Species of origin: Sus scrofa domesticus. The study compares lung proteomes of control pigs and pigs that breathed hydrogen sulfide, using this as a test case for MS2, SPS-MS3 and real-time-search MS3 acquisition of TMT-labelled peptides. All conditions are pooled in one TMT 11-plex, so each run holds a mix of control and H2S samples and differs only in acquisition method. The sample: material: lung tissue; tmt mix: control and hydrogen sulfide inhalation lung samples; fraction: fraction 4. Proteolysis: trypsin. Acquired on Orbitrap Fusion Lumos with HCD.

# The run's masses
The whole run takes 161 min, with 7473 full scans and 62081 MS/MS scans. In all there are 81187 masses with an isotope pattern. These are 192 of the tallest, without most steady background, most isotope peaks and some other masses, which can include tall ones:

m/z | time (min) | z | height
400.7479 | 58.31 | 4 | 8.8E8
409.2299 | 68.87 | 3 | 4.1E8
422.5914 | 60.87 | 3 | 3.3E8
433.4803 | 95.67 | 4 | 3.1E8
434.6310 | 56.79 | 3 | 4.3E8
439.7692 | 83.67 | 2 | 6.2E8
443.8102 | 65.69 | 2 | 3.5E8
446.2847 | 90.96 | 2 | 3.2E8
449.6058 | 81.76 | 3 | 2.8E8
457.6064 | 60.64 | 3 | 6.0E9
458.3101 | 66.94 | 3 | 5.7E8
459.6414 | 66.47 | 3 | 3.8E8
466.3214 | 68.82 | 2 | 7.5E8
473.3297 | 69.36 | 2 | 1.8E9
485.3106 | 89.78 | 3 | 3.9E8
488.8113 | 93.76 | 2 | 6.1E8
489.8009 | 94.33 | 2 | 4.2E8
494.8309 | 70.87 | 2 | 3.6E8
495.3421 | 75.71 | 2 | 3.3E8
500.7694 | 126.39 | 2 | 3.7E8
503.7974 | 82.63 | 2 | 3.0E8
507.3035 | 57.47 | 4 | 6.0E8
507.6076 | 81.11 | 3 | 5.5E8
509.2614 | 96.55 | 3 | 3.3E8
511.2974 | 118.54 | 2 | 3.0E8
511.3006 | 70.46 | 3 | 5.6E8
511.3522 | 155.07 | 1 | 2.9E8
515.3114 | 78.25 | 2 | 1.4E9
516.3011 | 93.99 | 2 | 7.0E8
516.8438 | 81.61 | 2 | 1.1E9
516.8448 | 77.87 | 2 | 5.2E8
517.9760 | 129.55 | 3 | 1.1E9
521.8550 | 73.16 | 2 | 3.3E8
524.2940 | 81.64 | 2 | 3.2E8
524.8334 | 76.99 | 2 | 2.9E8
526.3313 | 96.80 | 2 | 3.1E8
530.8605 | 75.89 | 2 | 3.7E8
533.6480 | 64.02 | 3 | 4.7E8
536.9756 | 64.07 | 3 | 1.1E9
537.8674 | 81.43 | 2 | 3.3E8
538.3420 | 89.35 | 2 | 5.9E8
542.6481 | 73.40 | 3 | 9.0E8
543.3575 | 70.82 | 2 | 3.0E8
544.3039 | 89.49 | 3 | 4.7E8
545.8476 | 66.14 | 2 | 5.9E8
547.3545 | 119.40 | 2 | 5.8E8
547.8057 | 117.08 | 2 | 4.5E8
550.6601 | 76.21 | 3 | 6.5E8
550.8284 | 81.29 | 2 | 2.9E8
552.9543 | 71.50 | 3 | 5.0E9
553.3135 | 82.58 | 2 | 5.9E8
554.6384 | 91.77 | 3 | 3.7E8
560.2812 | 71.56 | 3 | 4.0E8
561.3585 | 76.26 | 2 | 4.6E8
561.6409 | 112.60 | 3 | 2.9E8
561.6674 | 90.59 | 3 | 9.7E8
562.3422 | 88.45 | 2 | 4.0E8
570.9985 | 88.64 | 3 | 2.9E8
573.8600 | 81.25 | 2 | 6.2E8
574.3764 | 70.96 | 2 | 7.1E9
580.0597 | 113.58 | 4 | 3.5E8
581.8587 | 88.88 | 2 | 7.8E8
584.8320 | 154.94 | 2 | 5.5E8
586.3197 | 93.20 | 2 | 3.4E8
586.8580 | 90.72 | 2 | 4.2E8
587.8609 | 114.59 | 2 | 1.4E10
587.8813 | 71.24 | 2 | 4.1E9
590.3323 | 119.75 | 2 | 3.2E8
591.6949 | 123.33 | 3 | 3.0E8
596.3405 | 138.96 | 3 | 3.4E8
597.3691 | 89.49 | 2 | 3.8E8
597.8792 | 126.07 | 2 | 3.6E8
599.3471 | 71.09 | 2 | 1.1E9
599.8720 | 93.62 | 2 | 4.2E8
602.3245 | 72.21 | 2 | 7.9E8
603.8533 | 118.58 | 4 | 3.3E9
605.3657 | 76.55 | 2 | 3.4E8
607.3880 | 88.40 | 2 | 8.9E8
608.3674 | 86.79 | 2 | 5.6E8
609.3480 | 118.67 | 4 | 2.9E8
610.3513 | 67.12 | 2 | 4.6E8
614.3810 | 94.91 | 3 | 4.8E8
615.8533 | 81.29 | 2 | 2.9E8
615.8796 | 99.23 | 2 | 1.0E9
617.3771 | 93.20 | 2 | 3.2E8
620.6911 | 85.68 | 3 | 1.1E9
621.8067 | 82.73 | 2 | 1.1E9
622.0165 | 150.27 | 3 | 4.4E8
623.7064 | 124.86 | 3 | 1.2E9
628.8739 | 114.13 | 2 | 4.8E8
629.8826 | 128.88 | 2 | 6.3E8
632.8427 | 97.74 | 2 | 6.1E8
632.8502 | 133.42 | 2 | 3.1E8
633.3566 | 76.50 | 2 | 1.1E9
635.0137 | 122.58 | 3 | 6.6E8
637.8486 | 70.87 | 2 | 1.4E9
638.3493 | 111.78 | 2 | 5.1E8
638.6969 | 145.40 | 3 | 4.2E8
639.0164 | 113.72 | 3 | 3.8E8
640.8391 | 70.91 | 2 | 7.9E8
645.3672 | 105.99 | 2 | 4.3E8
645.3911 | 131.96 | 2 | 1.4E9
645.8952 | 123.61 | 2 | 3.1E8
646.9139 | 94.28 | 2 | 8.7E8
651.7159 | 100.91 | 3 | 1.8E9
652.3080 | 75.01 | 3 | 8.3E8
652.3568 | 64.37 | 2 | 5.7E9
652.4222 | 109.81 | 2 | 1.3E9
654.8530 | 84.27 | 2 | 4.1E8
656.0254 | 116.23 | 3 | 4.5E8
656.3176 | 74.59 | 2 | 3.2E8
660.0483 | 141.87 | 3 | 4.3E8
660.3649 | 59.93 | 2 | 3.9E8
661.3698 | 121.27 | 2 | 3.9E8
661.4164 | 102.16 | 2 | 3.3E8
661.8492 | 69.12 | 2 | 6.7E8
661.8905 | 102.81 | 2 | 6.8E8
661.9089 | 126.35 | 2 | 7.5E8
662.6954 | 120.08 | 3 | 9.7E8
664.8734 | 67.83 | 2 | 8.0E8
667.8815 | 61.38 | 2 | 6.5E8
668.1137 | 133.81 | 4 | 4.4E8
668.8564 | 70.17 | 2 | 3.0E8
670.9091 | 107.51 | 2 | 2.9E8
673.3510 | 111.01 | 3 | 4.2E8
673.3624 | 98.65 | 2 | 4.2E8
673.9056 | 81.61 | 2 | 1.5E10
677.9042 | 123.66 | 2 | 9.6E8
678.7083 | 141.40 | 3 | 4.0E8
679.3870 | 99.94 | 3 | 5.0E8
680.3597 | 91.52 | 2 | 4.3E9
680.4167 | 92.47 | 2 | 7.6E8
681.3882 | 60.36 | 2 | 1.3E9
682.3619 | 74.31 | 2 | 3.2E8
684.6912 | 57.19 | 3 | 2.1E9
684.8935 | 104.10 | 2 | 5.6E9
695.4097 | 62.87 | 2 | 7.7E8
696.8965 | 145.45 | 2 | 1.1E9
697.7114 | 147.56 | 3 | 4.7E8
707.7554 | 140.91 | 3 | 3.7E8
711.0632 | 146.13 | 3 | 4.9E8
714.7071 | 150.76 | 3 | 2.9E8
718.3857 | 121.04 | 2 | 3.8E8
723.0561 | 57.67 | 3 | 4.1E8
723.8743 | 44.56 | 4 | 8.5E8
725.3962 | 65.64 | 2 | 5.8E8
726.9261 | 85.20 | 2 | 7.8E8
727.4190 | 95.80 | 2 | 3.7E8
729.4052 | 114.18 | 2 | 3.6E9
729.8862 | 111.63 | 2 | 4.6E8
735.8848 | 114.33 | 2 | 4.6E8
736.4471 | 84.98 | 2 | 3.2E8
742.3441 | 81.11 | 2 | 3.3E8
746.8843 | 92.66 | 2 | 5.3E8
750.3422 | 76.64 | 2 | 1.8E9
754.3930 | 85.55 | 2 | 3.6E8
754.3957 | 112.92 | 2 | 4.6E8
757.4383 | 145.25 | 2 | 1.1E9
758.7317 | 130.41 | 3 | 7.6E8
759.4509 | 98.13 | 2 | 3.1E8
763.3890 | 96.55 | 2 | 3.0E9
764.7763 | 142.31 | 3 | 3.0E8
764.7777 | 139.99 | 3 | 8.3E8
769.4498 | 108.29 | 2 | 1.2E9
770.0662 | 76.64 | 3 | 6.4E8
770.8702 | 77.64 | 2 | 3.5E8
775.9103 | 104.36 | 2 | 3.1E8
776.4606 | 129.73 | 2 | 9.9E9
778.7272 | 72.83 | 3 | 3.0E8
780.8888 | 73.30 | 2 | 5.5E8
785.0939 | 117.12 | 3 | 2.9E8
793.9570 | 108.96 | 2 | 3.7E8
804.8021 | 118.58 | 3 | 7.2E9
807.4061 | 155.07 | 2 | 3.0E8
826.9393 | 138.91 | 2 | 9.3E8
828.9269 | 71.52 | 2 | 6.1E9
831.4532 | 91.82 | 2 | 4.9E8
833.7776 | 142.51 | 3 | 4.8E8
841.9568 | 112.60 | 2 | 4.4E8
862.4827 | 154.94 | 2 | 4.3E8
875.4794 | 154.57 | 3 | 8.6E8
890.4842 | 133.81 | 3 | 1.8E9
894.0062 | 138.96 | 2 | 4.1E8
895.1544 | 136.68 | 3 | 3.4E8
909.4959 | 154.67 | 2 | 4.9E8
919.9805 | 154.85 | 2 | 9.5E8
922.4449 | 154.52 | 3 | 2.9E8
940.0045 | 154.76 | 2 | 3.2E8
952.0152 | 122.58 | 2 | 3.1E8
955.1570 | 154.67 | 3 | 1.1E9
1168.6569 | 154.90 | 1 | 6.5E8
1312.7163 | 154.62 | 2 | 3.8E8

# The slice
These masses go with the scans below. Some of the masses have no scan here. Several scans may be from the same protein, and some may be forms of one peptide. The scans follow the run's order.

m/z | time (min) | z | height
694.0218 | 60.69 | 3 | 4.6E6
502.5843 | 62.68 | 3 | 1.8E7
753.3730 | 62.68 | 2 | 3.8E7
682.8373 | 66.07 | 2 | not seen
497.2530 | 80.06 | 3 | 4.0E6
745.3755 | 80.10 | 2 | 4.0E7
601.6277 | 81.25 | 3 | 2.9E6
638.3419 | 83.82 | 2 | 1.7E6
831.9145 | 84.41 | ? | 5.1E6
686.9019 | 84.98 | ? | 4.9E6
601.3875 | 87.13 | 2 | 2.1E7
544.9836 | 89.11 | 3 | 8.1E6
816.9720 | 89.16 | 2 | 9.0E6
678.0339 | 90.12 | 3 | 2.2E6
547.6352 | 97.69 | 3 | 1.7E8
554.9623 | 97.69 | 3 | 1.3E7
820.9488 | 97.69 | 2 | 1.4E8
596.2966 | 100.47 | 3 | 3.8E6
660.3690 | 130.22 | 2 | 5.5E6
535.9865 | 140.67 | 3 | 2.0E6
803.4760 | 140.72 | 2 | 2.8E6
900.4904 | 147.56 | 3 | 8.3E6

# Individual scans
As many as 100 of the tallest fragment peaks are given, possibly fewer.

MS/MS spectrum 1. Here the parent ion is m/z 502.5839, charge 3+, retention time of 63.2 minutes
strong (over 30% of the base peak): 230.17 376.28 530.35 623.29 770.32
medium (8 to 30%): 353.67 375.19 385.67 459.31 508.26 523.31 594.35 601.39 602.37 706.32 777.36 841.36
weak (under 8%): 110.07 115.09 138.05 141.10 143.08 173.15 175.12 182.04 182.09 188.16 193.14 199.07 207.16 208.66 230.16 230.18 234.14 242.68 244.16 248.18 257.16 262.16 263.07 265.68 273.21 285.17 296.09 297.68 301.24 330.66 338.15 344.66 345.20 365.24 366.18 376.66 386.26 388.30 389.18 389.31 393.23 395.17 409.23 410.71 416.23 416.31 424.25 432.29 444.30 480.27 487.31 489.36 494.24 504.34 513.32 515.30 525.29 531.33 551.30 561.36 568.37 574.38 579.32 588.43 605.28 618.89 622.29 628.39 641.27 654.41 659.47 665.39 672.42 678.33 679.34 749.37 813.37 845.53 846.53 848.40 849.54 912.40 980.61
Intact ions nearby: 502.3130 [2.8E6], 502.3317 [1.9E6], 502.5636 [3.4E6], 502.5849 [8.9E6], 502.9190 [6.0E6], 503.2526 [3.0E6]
Labelled peaks: 376.28 -> y1+ +K(tmt), 523.31 -> y2+ +M(ox), 262.16 -> y2++, 594.35 -> y3+ +A, 297.68 -> y3++, 665.39 -> y4+ +A, 393.23 -> b1+ +(tmt)-Y, 508.26 -> b2+ +D, 623.29 -> b3+ +D, 770.32 -> b4+ +M(ox), 841.36 -> b5+ +A, 912.40 -> b6+ +A, 459.31 -> y2-CH4SO+, 230.16 -> y2-CH4SO++, 530.35 -> y3-CH4SO+, 265.68 -> y3-CH4SO++, 601.39 -> y4-CH4SO+, 672.42 -> y5-CH4SO+, 605.28 -> b3-H2O+, 706.32 -> b4-CH4SO+, 777.36 -> b5-CH4SO+, 848.40 -> b6-CH4SO+, 365.24 -> a1+, 480.27 -> a2+, 813.37 -> a5+, 230.17 -> intact tag
Ranking:
#1 (tmt)-YDDM(ox)AAAM(ox)K(tmt) 99%
From: Tyrosine 3-monooxygenase/tryptophan 5-monooxygenase activation protein, beta (YWHAB, A0A0B8RVD2)

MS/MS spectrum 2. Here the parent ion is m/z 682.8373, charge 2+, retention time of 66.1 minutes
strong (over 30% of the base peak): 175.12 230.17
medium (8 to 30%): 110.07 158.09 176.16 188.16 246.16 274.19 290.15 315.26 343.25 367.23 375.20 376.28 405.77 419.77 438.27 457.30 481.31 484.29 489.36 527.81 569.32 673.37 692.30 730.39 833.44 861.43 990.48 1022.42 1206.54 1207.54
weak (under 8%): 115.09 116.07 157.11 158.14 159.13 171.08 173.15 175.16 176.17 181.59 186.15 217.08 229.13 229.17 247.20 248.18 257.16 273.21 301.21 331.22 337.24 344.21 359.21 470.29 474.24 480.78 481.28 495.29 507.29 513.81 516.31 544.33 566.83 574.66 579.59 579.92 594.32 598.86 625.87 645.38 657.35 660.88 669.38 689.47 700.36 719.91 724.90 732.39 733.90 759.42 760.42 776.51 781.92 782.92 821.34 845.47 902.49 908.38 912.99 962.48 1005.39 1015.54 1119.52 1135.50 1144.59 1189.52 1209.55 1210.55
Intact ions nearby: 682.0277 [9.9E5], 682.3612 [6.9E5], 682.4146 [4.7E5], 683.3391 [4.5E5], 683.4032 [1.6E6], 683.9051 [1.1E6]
Labelled peaks: 175.12 -> y1+ +R, 246.16 -> y2+ +A, 375.20 -> y3+ +E, 692.30 -> y6+ +GME, 821.34 -> y7+ +E, 908.38 -> y8+ +S, 1022.42 -> y9+ +N, 343.25 -> b1+ +(tmt)-L, 457.30 -> b2+ +N, 544.33 -> b3+ +S, 673.37 -> b4+ +E, 730.39 -> b5+ +G, 861.43 -> b6+ +M, 990.48 -> b7+ +E, 1119.52 -> b8+ +E, 157.11 -> y1-H2O+, 158.09 -> y1-NH3+, 229.13 -> y2-NH3+, 1005.39 -> y9-NH3+, 315.26 -> a1+, 645.38 -> a4+, 833.44 -> a6+, 962.48 -> a7+, 230.17 -> intact tag
Ranking:
#1 (tmt)-LNSEGMEEAR 99%
From: Phosphoglycerate mutase (BPGM, A0A8D1S775)

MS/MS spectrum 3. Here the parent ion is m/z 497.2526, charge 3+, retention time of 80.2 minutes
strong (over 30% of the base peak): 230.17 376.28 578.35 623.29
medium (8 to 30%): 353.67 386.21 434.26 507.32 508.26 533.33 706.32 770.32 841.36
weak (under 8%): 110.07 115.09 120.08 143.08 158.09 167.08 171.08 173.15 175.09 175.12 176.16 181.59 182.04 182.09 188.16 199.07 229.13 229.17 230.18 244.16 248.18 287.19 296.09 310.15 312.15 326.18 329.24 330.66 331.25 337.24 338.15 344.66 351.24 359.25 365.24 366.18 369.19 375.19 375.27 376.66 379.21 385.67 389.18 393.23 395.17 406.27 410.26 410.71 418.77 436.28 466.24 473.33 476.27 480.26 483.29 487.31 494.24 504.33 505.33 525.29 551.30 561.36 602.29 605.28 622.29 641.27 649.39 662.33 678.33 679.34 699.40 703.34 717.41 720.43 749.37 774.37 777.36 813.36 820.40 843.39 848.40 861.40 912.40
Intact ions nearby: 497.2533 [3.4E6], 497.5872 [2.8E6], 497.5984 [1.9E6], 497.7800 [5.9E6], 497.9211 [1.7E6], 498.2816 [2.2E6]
Against scan 1, this peptide measures about 15.99 Da lighter. The peaks in common include scan 1's b1+, b2+, b3+, b4+, b5+, b6+ and y1+. Shifted by that mass: that scan's y2+ to 507.32, y3+ to 578.35, y4+ to 649.39.
Labelled peaks: 376.28 -> y1+ +K(tmt), 507.32 -> y2+ +M, 578.35 -> y3+ +A, 649.39 -> y4+ +A, 720.43 -> y5+ +A, 393.23 -> b1+ +(tmt)-Y, 508.26 -> b2+ +D, 623.29 -> b3+ +D, 770.32 -> b4+ +M(ox), 841.36 -> b5+ +A, 912.40 -> b6+ +A, 359.25 -> y1-NH3+, 605.28 -> b3-H2O+, 706.32 -> b4-CH4SO+, 777.36 -> b5-CH4SO+, 848.40 -> b6-CH4SO+, 365.24 -> a1+, 480.26 -> a2+, 813.36 -> a5+, 115.09 -> AA-CO internal, 143.08 -> AA internal, 230.17 -> intact tag
Ranking:
#1 (tmt)-YDDM(ox)AAAMK(tmt) 99%
From: Tyrosine 3-monooxygenase/tryptophan 5-monooxygenase activation protein, beta (YWHAB, A0A0B8RVD2)
Looks chimeric with: (tmt)-GFVPSATSEPGGR [z=3] - 175.12 -> y1+, 386.21 -> y4+, 434.26 -> b2+, 533.33 -> b3+, 602.29 -> y6+, 703.34 -> y7+, 717.41 -> b5+, 774.37 -> y8+, 861.40 -> y9+

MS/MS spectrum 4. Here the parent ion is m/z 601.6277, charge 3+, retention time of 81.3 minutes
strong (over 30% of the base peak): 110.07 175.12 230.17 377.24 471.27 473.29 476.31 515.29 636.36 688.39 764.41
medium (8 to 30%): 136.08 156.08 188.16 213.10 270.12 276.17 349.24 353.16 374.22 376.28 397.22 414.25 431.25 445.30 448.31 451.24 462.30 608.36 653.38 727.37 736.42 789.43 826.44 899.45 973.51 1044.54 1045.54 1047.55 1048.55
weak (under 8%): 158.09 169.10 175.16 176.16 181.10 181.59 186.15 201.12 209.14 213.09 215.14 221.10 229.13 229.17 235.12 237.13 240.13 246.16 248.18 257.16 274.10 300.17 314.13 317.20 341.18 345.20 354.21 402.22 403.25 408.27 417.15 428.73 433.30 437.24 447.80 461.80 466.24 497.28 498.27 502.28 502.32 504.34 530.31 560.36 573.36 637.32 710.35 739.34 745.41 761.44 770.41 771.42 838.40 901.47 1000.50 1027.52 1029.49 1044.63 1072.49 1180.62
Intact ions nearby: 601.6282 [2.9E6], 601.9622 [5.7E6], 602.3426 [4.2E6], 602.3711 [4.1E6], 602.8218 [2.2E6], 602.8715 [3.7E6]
Labelled peaks: 156.08 -> y1+ +H, 213.10 -> y2+ +G, 270.12 -> y3+ +G, 417.15 -> y4+ +M(ox), 317.20 -> b1+ +(tmt)-S, 374.22 -> b2+ +G, 473.29 -> b3+ +V, 636.36 -> b4+ +Y, 764.41 -> b5+ +Q, 901.47 -> b6+ +H, 451.24 -> b6++, 637.32 -> b10++, 353.16 -> y4-CH4SO+, 466.24 -> y5-CH4SO+, 314.13 -> y6-H2O++, 739.34 -> y8-CH4SO+, 838.40 -> y9-CH4SO+, 445.30 -> a3+, 608.36 -> a4+, 736.42 -> a5+, 274.10 -> TGD internal, 110.07 -> immonium H, 136.08 -> immonium Y, 230.17 -> intact tag
Ranking:
#1 (tmt)-SGVYQHVTGDLM(ox)GGH 99%
From: Cathepsin B (CTSB, A1E295)

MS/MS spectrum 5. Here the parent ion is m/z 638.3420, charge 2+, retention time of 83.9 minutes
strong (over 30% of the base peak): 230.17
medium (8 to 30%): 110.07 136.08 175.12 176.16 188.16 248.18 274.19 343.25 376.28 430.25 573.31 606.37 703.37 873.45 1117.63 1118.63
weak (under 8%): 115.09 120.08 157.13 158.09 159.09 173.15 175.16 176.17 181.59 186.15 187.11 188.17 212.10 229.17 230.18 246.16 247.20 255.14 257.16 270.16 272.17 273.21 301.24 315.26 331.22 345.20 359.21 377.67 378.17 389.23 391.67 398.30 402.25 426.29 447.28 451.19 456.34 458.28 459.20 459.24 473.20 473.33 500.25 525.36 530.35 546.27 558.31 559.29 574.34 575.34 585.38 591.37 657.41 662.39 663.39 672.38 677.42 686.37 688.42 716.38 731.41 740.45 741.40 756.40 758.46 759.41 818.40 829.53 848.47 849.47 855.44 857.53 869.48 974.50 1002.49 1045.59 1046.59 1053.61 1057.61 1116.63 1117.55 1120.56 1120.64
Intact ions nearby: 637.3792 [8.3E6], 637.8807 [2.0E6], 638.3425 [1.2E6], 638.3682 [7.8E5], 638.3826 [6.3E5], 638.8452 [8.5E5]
Labelled peaks: 175.12 -> y1+ +R, 274.19 -> y2+ +V, 703.37 -> y6+, 818.40 -> y7+ +D, 343.25 -> b1+ +(tmt)-L, 458.28 -> b2+ +D, 573.31 -> b3+ +D, 672.38 -> b4+ +V, 759.41 -> b5+ +S, 873.45 -> b6+ +N, 1002.49 -> b7+ +E, 158.09 -> y1-NH3+, 257.16 -> y2-NH3+, 500.25 -> y4-NH3+, 741.40 -> b5-H2O+, 855.44 -> b6-H2O+, 315.26 -> a1+, 731.41 -> a5+, 974.50 -> a7+, 230.17 -> intact tag
Ranking:
#1 (tmt)-LDDVSNEVR 99%
From: Dynein axonemal assembly factor 5 (A0A8D1Z8X8)

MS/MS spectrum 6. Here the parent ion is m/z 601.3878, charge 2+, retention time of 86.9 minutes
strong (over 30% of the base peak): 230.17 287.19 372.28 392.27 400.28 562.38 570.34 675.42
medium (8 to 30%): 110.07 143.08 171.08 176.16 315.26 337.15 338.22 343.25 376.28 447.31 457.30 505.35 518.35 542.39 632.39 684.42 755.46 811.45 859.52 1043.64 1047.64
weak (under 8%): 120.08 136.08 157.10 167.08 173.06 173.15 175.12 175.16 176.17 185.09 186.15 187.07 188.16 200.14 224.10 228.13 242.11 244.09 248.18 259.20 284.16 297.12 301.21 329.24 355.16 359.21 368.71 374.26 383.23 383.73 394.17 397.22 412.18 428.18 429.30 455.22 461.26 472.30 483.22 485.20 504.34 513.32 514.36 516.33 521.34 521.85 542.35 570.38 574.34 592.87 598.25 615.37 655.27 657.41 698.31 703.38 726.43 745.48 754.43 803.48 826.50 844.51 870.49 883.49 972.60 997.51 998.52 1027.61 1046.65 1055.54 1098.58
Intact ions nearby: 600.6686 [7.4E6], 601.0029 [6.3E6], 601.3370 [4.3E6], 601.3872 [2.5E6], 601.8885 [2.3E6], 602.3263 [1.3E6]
Labelled peaks: 376.28 -> y1+ +K(tmt), 447.31 -> y2+ +A, 518.35 -> y3+ +A, 632.39 -> y4+ +N, 745.48 -> y5+ +I, 859.52 -> y6+ +N, 343.25 -> b1+ +(tmt)-L, 457.30 -> b2+ +N, 570.38 -> b3+ +I, 684.42 -> b4+ +N, 755.46 -> b5+ +A, 826.50 -> b6+ +A, 615.37 -> y4-NH3+, 315.26 -> a1+, 429.30 -> a2+, 542.39 -> a3+, 592.87 -> parent-NH3++, 230.17 -> intact tag
Ranking:
#1 (tmt)-LNINAAK(tmt) 99%
From: Adenosine deaminase (ADA, A0A0B8RW47)

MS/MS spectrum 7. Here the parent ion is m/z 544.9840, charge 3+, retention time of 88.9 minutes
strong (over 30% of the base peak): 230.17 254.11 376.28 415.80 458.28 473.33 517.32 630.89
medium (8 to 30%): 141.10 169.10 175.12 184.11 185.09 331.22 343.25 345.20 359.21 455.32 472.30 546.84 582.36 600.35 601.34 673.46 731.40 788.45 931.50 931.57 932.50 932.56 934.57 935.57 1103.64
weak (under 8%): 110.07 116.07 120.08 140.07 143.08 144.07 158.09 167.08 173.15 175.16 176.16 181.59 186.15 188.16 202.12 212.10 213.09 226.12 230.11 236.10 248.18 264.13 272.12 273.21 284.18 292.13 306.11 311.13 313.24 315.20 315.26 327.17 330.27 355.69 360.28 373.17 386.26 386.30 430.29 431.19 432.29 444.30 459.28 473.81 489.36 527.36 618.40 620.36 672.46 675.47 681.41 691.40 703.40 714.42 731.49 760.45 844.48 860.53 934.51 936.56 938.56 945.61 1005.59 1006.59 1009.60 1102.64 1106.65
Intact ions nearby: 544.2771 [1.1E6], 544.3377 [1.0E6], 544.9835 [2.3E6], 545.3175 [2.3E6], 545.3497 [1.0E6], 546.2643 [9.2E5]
Labelled peaks: 376.28 -> y1+ +K(tmt), 473.33 -> y2+ +P, 415.80 -> y3++ +K(tmt), 945.61 -> y4+ +D, 546.84 -> y5++ +F, 582.36 -> y6++ +A, 630.89 -> y7++ +P, 681.41 -> y8++ +T, 144.07 -> b1+ +(ac)-T, 272.12 -> b2+ +Q, 373.17 -> b3+ +T, 455.32 -> y2-H2O+, 254.11 -> b2-H2O+, 116.07 -> a1+, 327.17 -> QTP internal, 431.19 -> PAFD internal, 620.36 -> FDK(tmt) internal, 691.40 -> AFDK(tmt) internal, 788.45 -> PAFDK(tmt) internal, 120.08 -> immonium F, 230.17 -> intact tag
Ranking:
#1 (ac)-TQTPAFDK(tmt)PK(tmt) 99%
From: Adenosine deaminase (ADA, A0A0B8RW47)

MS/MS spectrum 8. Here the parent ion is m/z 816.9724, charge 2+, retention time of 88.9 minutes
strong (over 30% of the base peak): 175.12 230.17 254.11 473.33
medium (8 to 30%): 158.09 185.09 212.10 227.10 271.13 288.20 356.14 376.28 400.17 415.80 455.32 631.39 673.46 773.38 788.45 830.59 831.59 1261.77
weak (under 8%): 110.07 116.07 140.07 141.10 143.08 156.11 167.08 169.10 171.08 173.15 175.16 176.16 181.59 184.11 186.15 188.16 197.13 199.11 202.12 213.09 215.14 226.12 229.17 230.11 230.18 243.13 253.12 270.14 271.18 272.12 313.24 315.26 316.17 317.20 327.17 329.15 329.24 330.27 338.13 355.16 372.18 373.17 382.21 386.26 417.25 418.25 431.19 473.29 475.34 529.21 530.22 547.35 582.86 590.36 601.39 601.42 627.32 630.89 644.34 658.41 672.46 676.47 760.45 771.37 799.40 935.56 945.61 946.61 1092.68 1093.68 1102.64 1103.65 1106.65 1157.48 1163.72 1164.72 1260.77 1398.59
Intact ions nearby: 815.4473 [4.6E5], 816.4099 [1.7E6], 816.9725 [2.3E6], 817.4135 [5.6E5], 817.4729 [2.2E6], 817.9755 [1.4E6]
Same neutral mass as scan 7, in a different charge state and at about the same time. The peaks in common include that scan's b2+, b3+, y1+, y2+, y4+ and y7++.
Labelled peaks: 376.28 -> y1+ +K(tmt), 473.33 -> y2+ +P, 830.59 -> y3+ +K(tmt), 945.61 -> y4+ +D, 1092.68 -> y5+ +F, 1163.72 -> y6+ +A, 1260.77 -> y7+ +P, 630.89 -> y7++, 272.12 -> b2+ +(ac)-TQ, 373.17 -> b3+ +T, 455.32 -> y2-H2O+, 254.11 -> b2-H2O+, 355.16 -> b3-H2O+, 356.14 -> b3-NH3+, 116.07 -> a1+, 270.14 -> TPA internal, 316.17 -> PAF internal, 327.17 -> QTP internal, 431.19 -> PAFD internal, 788.45 -> PAFDK(tmt) internal, 230.17 -> intact tag, 831.59 -> y3+ isotope, 946.61 -> y4+ isotope
Ranking:
#1 (ac)-TQTPAFDK(tmt)PK(tmt) 99%
From: Adenosine deaminase (ADA, A0A0B8RW47)

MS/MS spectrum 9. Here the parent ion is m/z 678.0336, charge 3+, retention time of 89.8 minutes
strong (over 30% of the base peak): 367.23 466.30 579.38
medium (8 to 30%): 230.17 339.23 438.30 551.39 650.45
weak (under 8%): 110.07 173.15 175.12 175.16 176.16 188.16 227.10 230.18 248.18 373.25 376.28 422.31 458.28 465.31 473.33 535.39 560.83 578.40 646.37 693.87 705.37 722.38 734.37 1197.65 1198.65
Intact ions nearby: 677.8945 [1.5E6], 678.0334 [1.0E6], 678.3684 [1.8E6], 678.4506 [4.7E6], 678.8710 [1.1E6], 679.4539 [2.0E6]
Labelled peaks: 175.12 -> y1+ +R, 646.37 -> y6+, 693.87 -> b10++, 722.38 -> b11++ +G, 1197.65 -> b8-NH3+, 230.17 -> intact tag, 1198.65 -> b8-NH3+ isotope
Ranking:
#1 (tmt)-GK(tmt)EPAESGGDGPFGLR 60%
#2 anything else 40%
From: T-box transcription factor 2 (TBX2, A0A4X1ST68), if the peptide is right

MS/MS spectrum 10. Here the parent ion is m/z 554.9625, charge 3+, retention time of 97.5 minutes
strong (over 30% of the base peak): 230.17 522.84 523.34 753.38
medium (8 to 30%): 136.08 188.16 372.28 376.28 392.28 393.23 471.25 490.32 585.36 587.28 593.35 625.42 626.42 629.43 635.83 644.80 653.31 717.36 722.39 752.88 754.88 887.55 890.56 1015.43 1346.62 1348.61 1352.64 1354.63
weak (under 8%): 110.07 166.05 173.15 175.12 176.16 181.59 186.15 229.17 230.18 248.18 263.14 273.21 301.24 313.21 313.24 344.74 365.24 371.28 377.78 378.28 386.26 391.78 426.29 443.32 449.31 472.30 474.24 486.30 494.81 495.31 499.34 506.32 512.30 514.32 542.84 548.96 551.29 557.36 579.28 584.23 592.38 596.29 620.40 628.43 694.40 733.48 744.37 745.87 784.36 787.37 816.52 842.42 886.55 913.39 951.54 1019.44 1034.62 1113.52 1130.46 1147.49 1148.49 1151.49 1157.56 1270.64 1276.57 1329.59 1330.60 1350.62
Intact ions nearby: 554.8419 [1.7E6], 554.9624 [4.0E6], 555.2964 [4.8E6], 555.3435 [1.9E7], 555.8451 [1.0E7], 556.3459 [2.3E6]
Labelled peaks: 376.28 -> y1+ +K(tmt), 490.32 -> y2+ +N, 842.42 -> y6+, 471.25 -> y7++ +V, 1157.56 -> y9+ +SE, 579.28 -> y9++, 1270.64 -> y10+ +L, 635.83 -> y10++, 393.23 -> b1+ +(tmt)-Y, 506.32 -> b2+ +L, 593.35 -> b3+ +S, 722.39 -> b4+ +E, 753.38 -> y5-H2O+, 365.24 -> a1+, 694.40 -> a4+, 548.96 -> parent-H2O+++, 136.08 -> immonium Y, 230.17 -> intact tag
Ranking:
#1 (tmt)-YLSEVASGDNK(tmt) + a sodium ion in place of a proton (+21.982 Da) (site open) 90%
From: Tyrosine 3-monooxygenase/tryptophan 5-monooxygenase activation protein, beta (YWHAB, A0A0B8RVD2)

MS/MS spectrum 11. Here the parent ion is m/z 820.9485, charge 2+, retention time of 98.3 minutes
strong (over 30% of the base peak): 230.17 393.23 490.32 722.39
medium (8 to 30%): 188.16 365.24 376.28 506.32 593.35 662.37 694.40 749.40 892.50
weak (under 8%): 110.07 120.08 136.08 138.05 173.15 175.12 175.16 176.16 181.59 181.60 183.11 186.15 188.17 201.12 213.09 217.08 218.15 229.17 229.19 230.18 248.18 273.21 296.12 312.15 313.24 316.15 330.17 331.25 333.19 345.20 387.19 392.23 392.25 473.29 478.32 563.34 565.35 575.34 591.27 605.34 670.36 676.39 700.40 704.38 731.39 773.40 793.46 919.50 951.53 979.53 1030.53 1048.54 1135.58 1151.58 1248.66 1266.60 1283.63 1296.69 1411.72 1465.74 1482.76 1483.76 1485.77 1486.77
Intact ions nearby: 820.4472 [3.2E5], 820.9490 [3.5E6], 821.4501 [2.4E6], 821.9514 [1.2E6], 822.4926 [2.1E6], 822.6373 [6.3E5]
Compared with scan 10, this peptide measures about 21.98 Da lighter. Shared peaks include that scan's b1+, b2+, b3+, b4+, y1+ and y2+. Shifted by that mass: scan 10's y9+ to 1135.58, y10+ to 1248.66.
Labelled peaks: 376.28 -> y1+ +K(tmt), 490.32 -> y2+ +N, 605.34 -> y3+ +D, 662.37 -> y4+ +G, 749.40 -> y5+ +S, 919.50 -> y7+ +VA, 1048.54 -> y8+ +E, 1135.58 -> y9+ +S, 1248.66 -> y10+ +L, 393.23 -> b1+ +(tmt)-Y, 506.32 -> b2+ +L, 593.35 -> b3+ +S, 722.39 -> b4+ +E, 892.50 -> b6+ +VA, 979.53 -> b7+ +S, 1151.58 -> b9+ +GD, 473.29 -> y2-NH3+, 731.39 -> y5-H2O+, 1030.53 -> y8-H2O+, 575.34 -> b3-H2O+, 704.38 -> b4-H2O+, 365.24 -> a1+, 478.32 -> a2+, 565.35 -> a3+, 694.40 -> a4+, 951.53 -> a7+, 183.11 -> LS-H2O internal, 201.12 -> LS internal, 217.08 -> SE internal, 312.15 -> LSE-H2O internal, 316.15 -> SEV internal, 330.17 -> LSE internal, 387.19 -> SEVA internal, 136.08 -> immonium Y, 230.17 -> intact tag
Ranking:
#1 (tmt)-YLSEVASGDNK(tmt) 99%
From: Tyrosine 3-monooxygenase/tryptophan 5-monooxygenase activation protein, beta (YWHAB, A0A0B8RVD2)

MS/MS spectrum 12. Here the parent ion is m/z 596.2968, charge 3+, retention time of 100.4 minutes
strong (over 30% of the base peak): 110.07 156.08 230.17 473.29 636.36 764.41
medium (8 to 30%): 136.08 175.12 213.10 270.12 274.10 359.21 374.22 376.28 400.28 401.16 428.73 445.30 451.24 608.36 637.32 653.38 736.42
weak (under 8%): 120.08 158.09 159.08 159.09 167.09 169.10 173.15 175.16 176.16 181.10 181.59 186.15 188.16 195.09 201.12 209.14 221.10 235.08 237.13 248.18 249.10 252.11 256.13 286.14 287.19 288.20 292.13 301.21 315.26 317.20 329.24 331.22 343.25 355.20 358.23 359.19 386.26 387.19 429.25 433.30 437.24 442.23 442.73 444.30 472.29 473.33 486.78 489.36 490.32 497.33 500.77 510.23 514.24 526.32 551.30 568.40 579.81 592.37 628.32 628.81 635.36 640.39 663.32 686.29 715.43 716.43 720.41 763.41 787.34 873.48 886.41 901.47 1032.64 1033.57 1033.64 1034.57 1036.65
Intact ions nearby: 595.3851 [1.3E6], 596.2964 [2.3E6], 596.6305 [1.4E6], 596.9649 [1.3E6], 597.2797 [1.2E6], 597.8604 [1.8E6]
Relative to scan 4, this peptide measures about 15.99 Da lighter. Recurring here: scan 4's b4+, b5+, b6+, b6++, b10++, y1+, y2+ and y3+. Moved by the same mass: that scan's y4+ to 401.16.
Labelled peaks: 156.08 -> y1+ +H, 213.10 -> y2+ +G, 270.12 -> y3+ +G, 401.16 -> y4+ +M, 514.24 -> y5+ +L, 686.29 -> y7+ +GD, 787.34 -> y8+ +T, 886.41 -> y9+ +V, 317.20 -> b1+ +(tmt)-S, 374.22 -> b2+ +G, 473.29 -> b3+ +V, 636.36 -> b4+ +Y, 764.41 -> b5+ +Q, 901.47 -> b6+ +H, 451.24 -> b6++, 500.77 -> b7++ +V, 551.30 -> b8++ +T, 579.81 -> b9++ +G, 637.32 -> b10++ +D, 195.09 -> y2-H2O+, 252.11 -> y3-H2O+, 442.23 -> b6-H2O++, 442.73 -> b6-NH3++, 628.32 -> b10-H2O++, 628.81 -> b10-NH3++, 445.30 -> a3+, 608.36 -> a4+, 736.42 -> a5+, 873.48 -> a6+, 159.08 -> TG internal, 201.12 -> VT internal, 209.14 -> HV-CO internal, 237.13 -> HV internal, 274.10 -> TGD internal, 286.14 -> GDL internal, 292.13 -> YQ internal, 387.19 -> TGDL internal, 110.07 -> immonium H, 136.08 -> immonium Y, 230.17 -> intact tag
Ranking:
#1 (tmt)-SGVYQHVTGDLMGGH 99%
From: Cathepsin B (CTSB, A1E295)

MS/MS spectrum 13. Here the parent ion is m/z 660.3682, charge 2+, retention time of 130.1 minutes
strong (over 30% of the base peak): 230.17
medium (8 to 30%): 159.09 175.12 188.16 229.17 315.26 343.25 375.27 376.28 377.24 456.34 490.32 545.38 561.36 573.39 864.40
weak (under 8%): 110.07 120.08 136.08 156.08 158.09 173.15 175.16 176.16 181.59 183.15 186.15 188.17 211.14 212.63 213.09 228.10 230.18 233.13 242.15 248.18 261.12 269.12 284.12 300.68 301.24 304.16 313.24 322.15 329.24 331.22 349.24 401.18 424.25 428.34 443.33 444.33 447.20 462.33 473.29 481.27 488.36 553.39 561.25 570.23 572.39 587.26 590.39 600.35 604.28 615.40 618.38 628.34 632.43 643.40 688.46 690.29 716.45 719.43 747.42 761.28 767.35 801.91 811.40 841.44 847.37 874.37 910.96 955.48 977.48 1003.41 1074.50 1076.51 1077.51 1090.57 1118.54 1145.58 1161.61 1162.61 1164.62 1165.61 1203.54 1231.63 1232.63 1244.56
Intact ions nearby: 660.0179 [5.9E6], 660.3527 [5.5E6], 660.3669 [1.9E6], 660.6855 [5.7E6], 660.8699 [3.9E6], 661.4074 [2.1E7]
Labelled peaks: 175.12 -> y1+ +R, 304.16 -> y2+ +E, 604.28 -> y4+ +WN, 767.35 -> y5+ +Y, 864.40 -> y6+ +P, 977.48 -> y7+ +L, 343.25 -> b1+ +(tmt)-L, 456.34 -> b2+ +L, 553.39 -> b3+ +P, 716.45 -> b4+ +Y, 158.09 -> y1-NH3+, 401.18 -> y3-NH3+, 587.26 -> y4-NH3+, 847.37 -> y6-NH3+, 315.26 -> a1+, 428.34 -> a2+, 688.46 -> a4+, 447.20 -> PYW internal, 561.25 -> PYWN internal, 690.29 -> PYWNE internal, 136.08 -> immonium Y, 159.09 -> immonium W, 230.17 -> intact tag
Ranking:
#1 (tmt)-LLPYWNER 99%
From: Phosphoglycerate mutase (BPGM, A0A8D1S775)

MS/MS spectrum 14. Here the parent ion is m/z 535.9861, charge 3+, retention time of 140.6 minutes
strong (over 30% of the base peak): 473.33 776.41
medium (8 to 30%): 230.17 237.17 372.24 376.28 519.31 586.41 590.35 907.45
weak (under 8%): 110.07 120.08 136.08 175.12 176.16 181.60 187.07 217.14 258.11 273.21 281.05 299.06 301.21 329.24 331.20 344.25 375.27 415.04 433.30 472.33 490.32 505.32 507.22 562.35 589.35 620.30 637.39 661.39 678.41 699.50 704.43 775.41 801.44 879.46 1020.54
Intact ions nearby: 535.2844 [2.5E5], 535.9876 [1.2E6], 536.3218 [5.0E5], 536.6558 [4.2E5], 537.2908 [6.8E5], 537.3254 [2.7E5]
Labelled peaks: 376.28 -> y1+ +K(tmt), 473.33 -> y2+ +P, 237.17 -> y2++, 586.41 -> y3+ +L, 699.50 -> y4+ +I, 301.21 -> b1+ +(tmt)-A, 372.24 -> b2+ +A, 519.31 -> b3+ +F, 590.35 -> b4+ +A, 661.39 -> b5+ +A, 776.41 -> b6+ +D, 907.45 -> b7+ +M, 1020.54 -> b8+ +I, 273.21 -> a1+, 344.25 -> a2+, 562.35 -> a4+, 879.46 -> a7+, 187.07 -> AD internal, 258.11 -> AAD internal, 120.08 -> immonium F, 230.17 -> intact tag
Ranking:
#1 (tmt)-AAFAADMILPK(tmt) 99%
From: Cathepsin B (CTSB, A1E295)

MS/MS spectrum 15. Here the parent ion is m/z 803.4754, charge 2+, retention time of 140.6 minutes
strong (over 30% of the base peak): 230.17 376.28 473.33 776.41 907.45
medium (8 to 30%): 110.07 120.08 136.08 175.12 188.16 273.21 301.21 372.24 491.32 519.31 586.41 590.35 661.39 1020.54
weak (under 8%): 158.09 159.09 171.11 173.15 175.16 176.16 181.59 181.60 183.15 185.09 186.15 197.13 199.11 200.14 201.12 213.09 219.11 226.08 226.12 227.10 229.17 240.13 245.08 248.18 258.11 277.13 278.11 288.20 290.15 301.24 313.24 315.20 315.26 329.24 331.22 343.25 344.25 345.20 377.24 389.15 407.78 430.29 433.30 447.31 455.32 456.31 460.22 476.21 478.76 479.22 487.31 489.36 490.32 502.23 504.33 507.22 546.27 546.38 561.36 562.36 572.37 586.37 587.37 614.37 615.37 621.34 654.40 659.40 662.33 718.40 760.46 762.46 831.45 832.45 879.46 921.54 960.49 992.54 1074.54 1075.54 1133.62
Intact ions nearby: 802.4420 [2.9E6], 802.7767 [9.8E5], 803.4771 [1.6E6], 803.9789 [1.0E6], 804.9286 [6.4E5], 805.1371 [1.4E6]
Same neutral mass as scan 14, in a different charge state and at about the same time. Recurring here: scan 14's b4+, b5+, b6+, b7+, b8+, y1+, y2+ and y3+.
Labelled peaks: 376.28 -> y1+ +K(tmt), 473.33 -> y2+ +P, 586.41 -> y3+ +L, 301.21 -> b1+ +(tmt)-A, 372.24 -> b2+ +A, 519.31 -> b3+ +F, 590.35 -> b4+ +A, 661.39 -> b5+ +A, 776.41 -> b6+ +D, 907.45 -> b7+ +M, 1020.54 -> b8+ +I, 1133.62 -> b9+ +L, 455.32 -> y2-H2O+, 273.21 -> a1+, 344.25 -> a2+, 491.32 -> a3+, 562.36 -> a4+, 879.46 -> a7+, 992.54 -> a8+, 219.11 -> AF internal, 258.11 -> AAD internal, 290.15 -> AFA internal, 389.15 -> AADM internal, 120.08 -> immonium F, 230.17 -> intact tag
Ranking:
#1 (tmt)-AAFAADMILPK(tmt) 99%
From: Cathepsin B (CTSB, A1E295)

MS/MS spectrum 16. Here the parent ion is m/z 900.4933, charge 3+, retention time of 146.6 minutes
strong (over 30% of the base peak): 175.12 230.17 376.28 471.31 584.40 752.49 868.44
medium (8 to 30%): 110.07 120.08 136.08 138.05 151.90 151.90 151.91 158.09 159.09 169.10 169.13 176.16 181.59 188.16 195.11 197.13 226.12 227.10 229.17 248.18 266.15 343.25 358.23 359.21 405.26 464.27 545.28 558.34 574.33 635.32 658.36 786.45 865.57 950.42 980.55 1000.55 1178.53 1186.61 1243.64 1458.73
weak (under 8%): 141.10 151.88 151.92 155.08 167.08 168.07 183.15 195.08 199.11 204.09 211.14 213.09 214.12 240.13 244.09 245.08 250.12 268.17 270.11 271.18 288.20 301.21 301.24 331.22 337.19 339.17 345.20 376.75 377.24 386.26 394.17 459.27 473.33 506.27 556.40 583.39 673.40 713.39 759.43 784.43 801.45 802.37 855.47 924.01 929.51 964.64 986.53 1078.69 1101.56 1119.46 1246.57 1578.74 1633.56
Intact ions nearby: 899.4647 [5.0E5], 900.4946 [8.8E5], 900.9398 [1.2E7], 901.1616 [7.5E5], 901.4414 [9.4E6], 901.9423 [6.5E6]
Labelled peaks: 175.12 -> y1+ +R, 288.20 -> y2+ +I, 574.33 -> y5+ +SQA, 673.40 -> y6+ +V, 801.45 -> y7+ +Q, 929.51 -> y8+ +Q, 1000.55 -> y9+ +A, 1186.61 -> y11+ +GE, 1243.64 -> y12+ +G, 1458.73 -> y14+ +SQ, 358.23 -> b1+ +(tmt)-Q, 471.31 -> b2+ +L, 584.40 -> b3+ +I, 752.49 -> b5+ +PA, 865.57 -> b6+ +L, 964.64 -> b7+ +V, 1078.69 -> b8+ +N, 158.09 -> y1-NH3+, 271.18 -> y2-NH3+, 784.43 -> y7-NH3+, 556.40 -> a3+, 244.09 -> GGE internal, 658.36 -> PALVNY internal, 136.08 -> immonium Y, 230.17 -> intact tag
Ranking:
#1 (tmt)-QLIPALVNYSQGGEAQQVSQAIR 99%
From: Vacuolar protein sorting-associated protein 18 homolog (VPS18, A0A0B8RZY6)
Looks chimeric with: (tmt)-M(ox)FVLDEADEMLSR [z=2] - 506.27 -> y4+, 635.32 -> y5+, 950.42 -> y8+, 1178.53 -> y10+

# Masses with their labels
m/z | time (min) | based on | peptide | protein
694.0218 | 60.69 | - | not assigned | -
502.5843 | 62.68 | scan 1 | (tmt)-YDDM(ox)AAAM(ox)K(tmt) | YWHAB
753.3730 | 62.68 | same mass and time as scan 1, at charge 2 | (tmt)-YDDM(ox)AAAM(ox)K(tmt) | YWHAB
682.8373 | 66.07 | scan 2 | (tmt)-LNSEGMEEAR | BPGM
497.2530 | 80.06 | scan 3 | (tmt)-YDDM(ox)AAAMK(tmt) | YWHAB
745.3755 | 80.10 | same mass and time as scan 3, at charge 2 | (tmt)-YDDM(ox)AAAMK(tmt) | YWHAB
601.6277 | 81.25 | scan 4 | (tmt)-SGVYQHVTGDLM(ox)GGH | CTSB
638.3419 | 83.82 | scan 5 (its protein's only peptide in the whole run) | (tmt)-LDDVSNEVR | Dynein axonemal assembly factor 5 (A0A8D1Z8X8) (rests on one peptide)
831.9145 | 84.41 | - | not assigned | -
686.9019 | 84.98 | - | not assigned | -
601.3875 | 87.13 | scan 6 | (tmt)-LNINAAK(tmt) | ADA
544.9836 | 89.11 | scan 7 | (ac)-TQTPAFDK(tmt)PK(tmt) | ADA
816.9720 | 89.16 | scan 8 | (ac)-TQTPAFDK(tmt)PK(tmt) | ADA
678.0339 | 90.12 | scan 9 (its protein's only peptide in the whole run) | (tmt)-GK(tmt)EPAESGGDGPFGLR (uncertain) | TBX2, if the peptide is right (rests on one peptide)
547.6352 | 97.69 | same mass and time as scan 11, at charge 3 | (tmt)-YLSEVASGDNK(tmt) | YWHAB
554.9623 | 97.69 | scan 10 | (tmt)-YLSEVASGDNK(tmt) and a sodium ion in place of a proton (+21.982 Da), position not fixed by the fragments | YWHAB
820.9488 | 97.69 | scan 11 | (tmt)-YLSEVASGDNK(tmt) | YWHAB
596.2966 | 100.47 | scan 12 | (tmt)-SGVYQHVTGDLMGGH | CTSB
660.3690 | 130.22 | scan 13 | (tmt)-LLPYWNER | BPGM
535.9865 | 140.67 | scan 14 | (tmt)-AAFAADMILPK(tmt) | CTSB
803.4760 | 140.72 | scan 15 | (tmt)-AAFAADMILPK(tmt) | CTSB
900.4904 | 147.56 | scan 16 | (tmt)-QLIPALVNYSQGGEAQQVSQAIR | VPS18

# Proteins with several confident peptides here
- Scans 1, 3, 10 and 11: 2 peptides of Tyrosine 3-monooxygenase/tryptophan 5-monooxygenase activation protein, beta (YWHAB, A0A0B8RVD2). These scans cover residues 21-29 and 130-140 of its 246 residues.
- Scans 2 and 13: 2 peptides of Phosphoglycerate mutase (BPGM, A0A8D1S775). These scans cover residues 30-39 and 165-172 of its 259 residues.
- Scans 4, 12, 14 and 15: 2 peptides of Cathepsin B (CTSB, A1E295). These scans cover residues 72-82 and 264-278 of its 335 residues.
- Scans 6, 7 and 8: 2 peptides of Adenosine deaminase (ADA, A0A0B8RW47). These scans cover residues 2-11 and 325-331 of its 363 residues.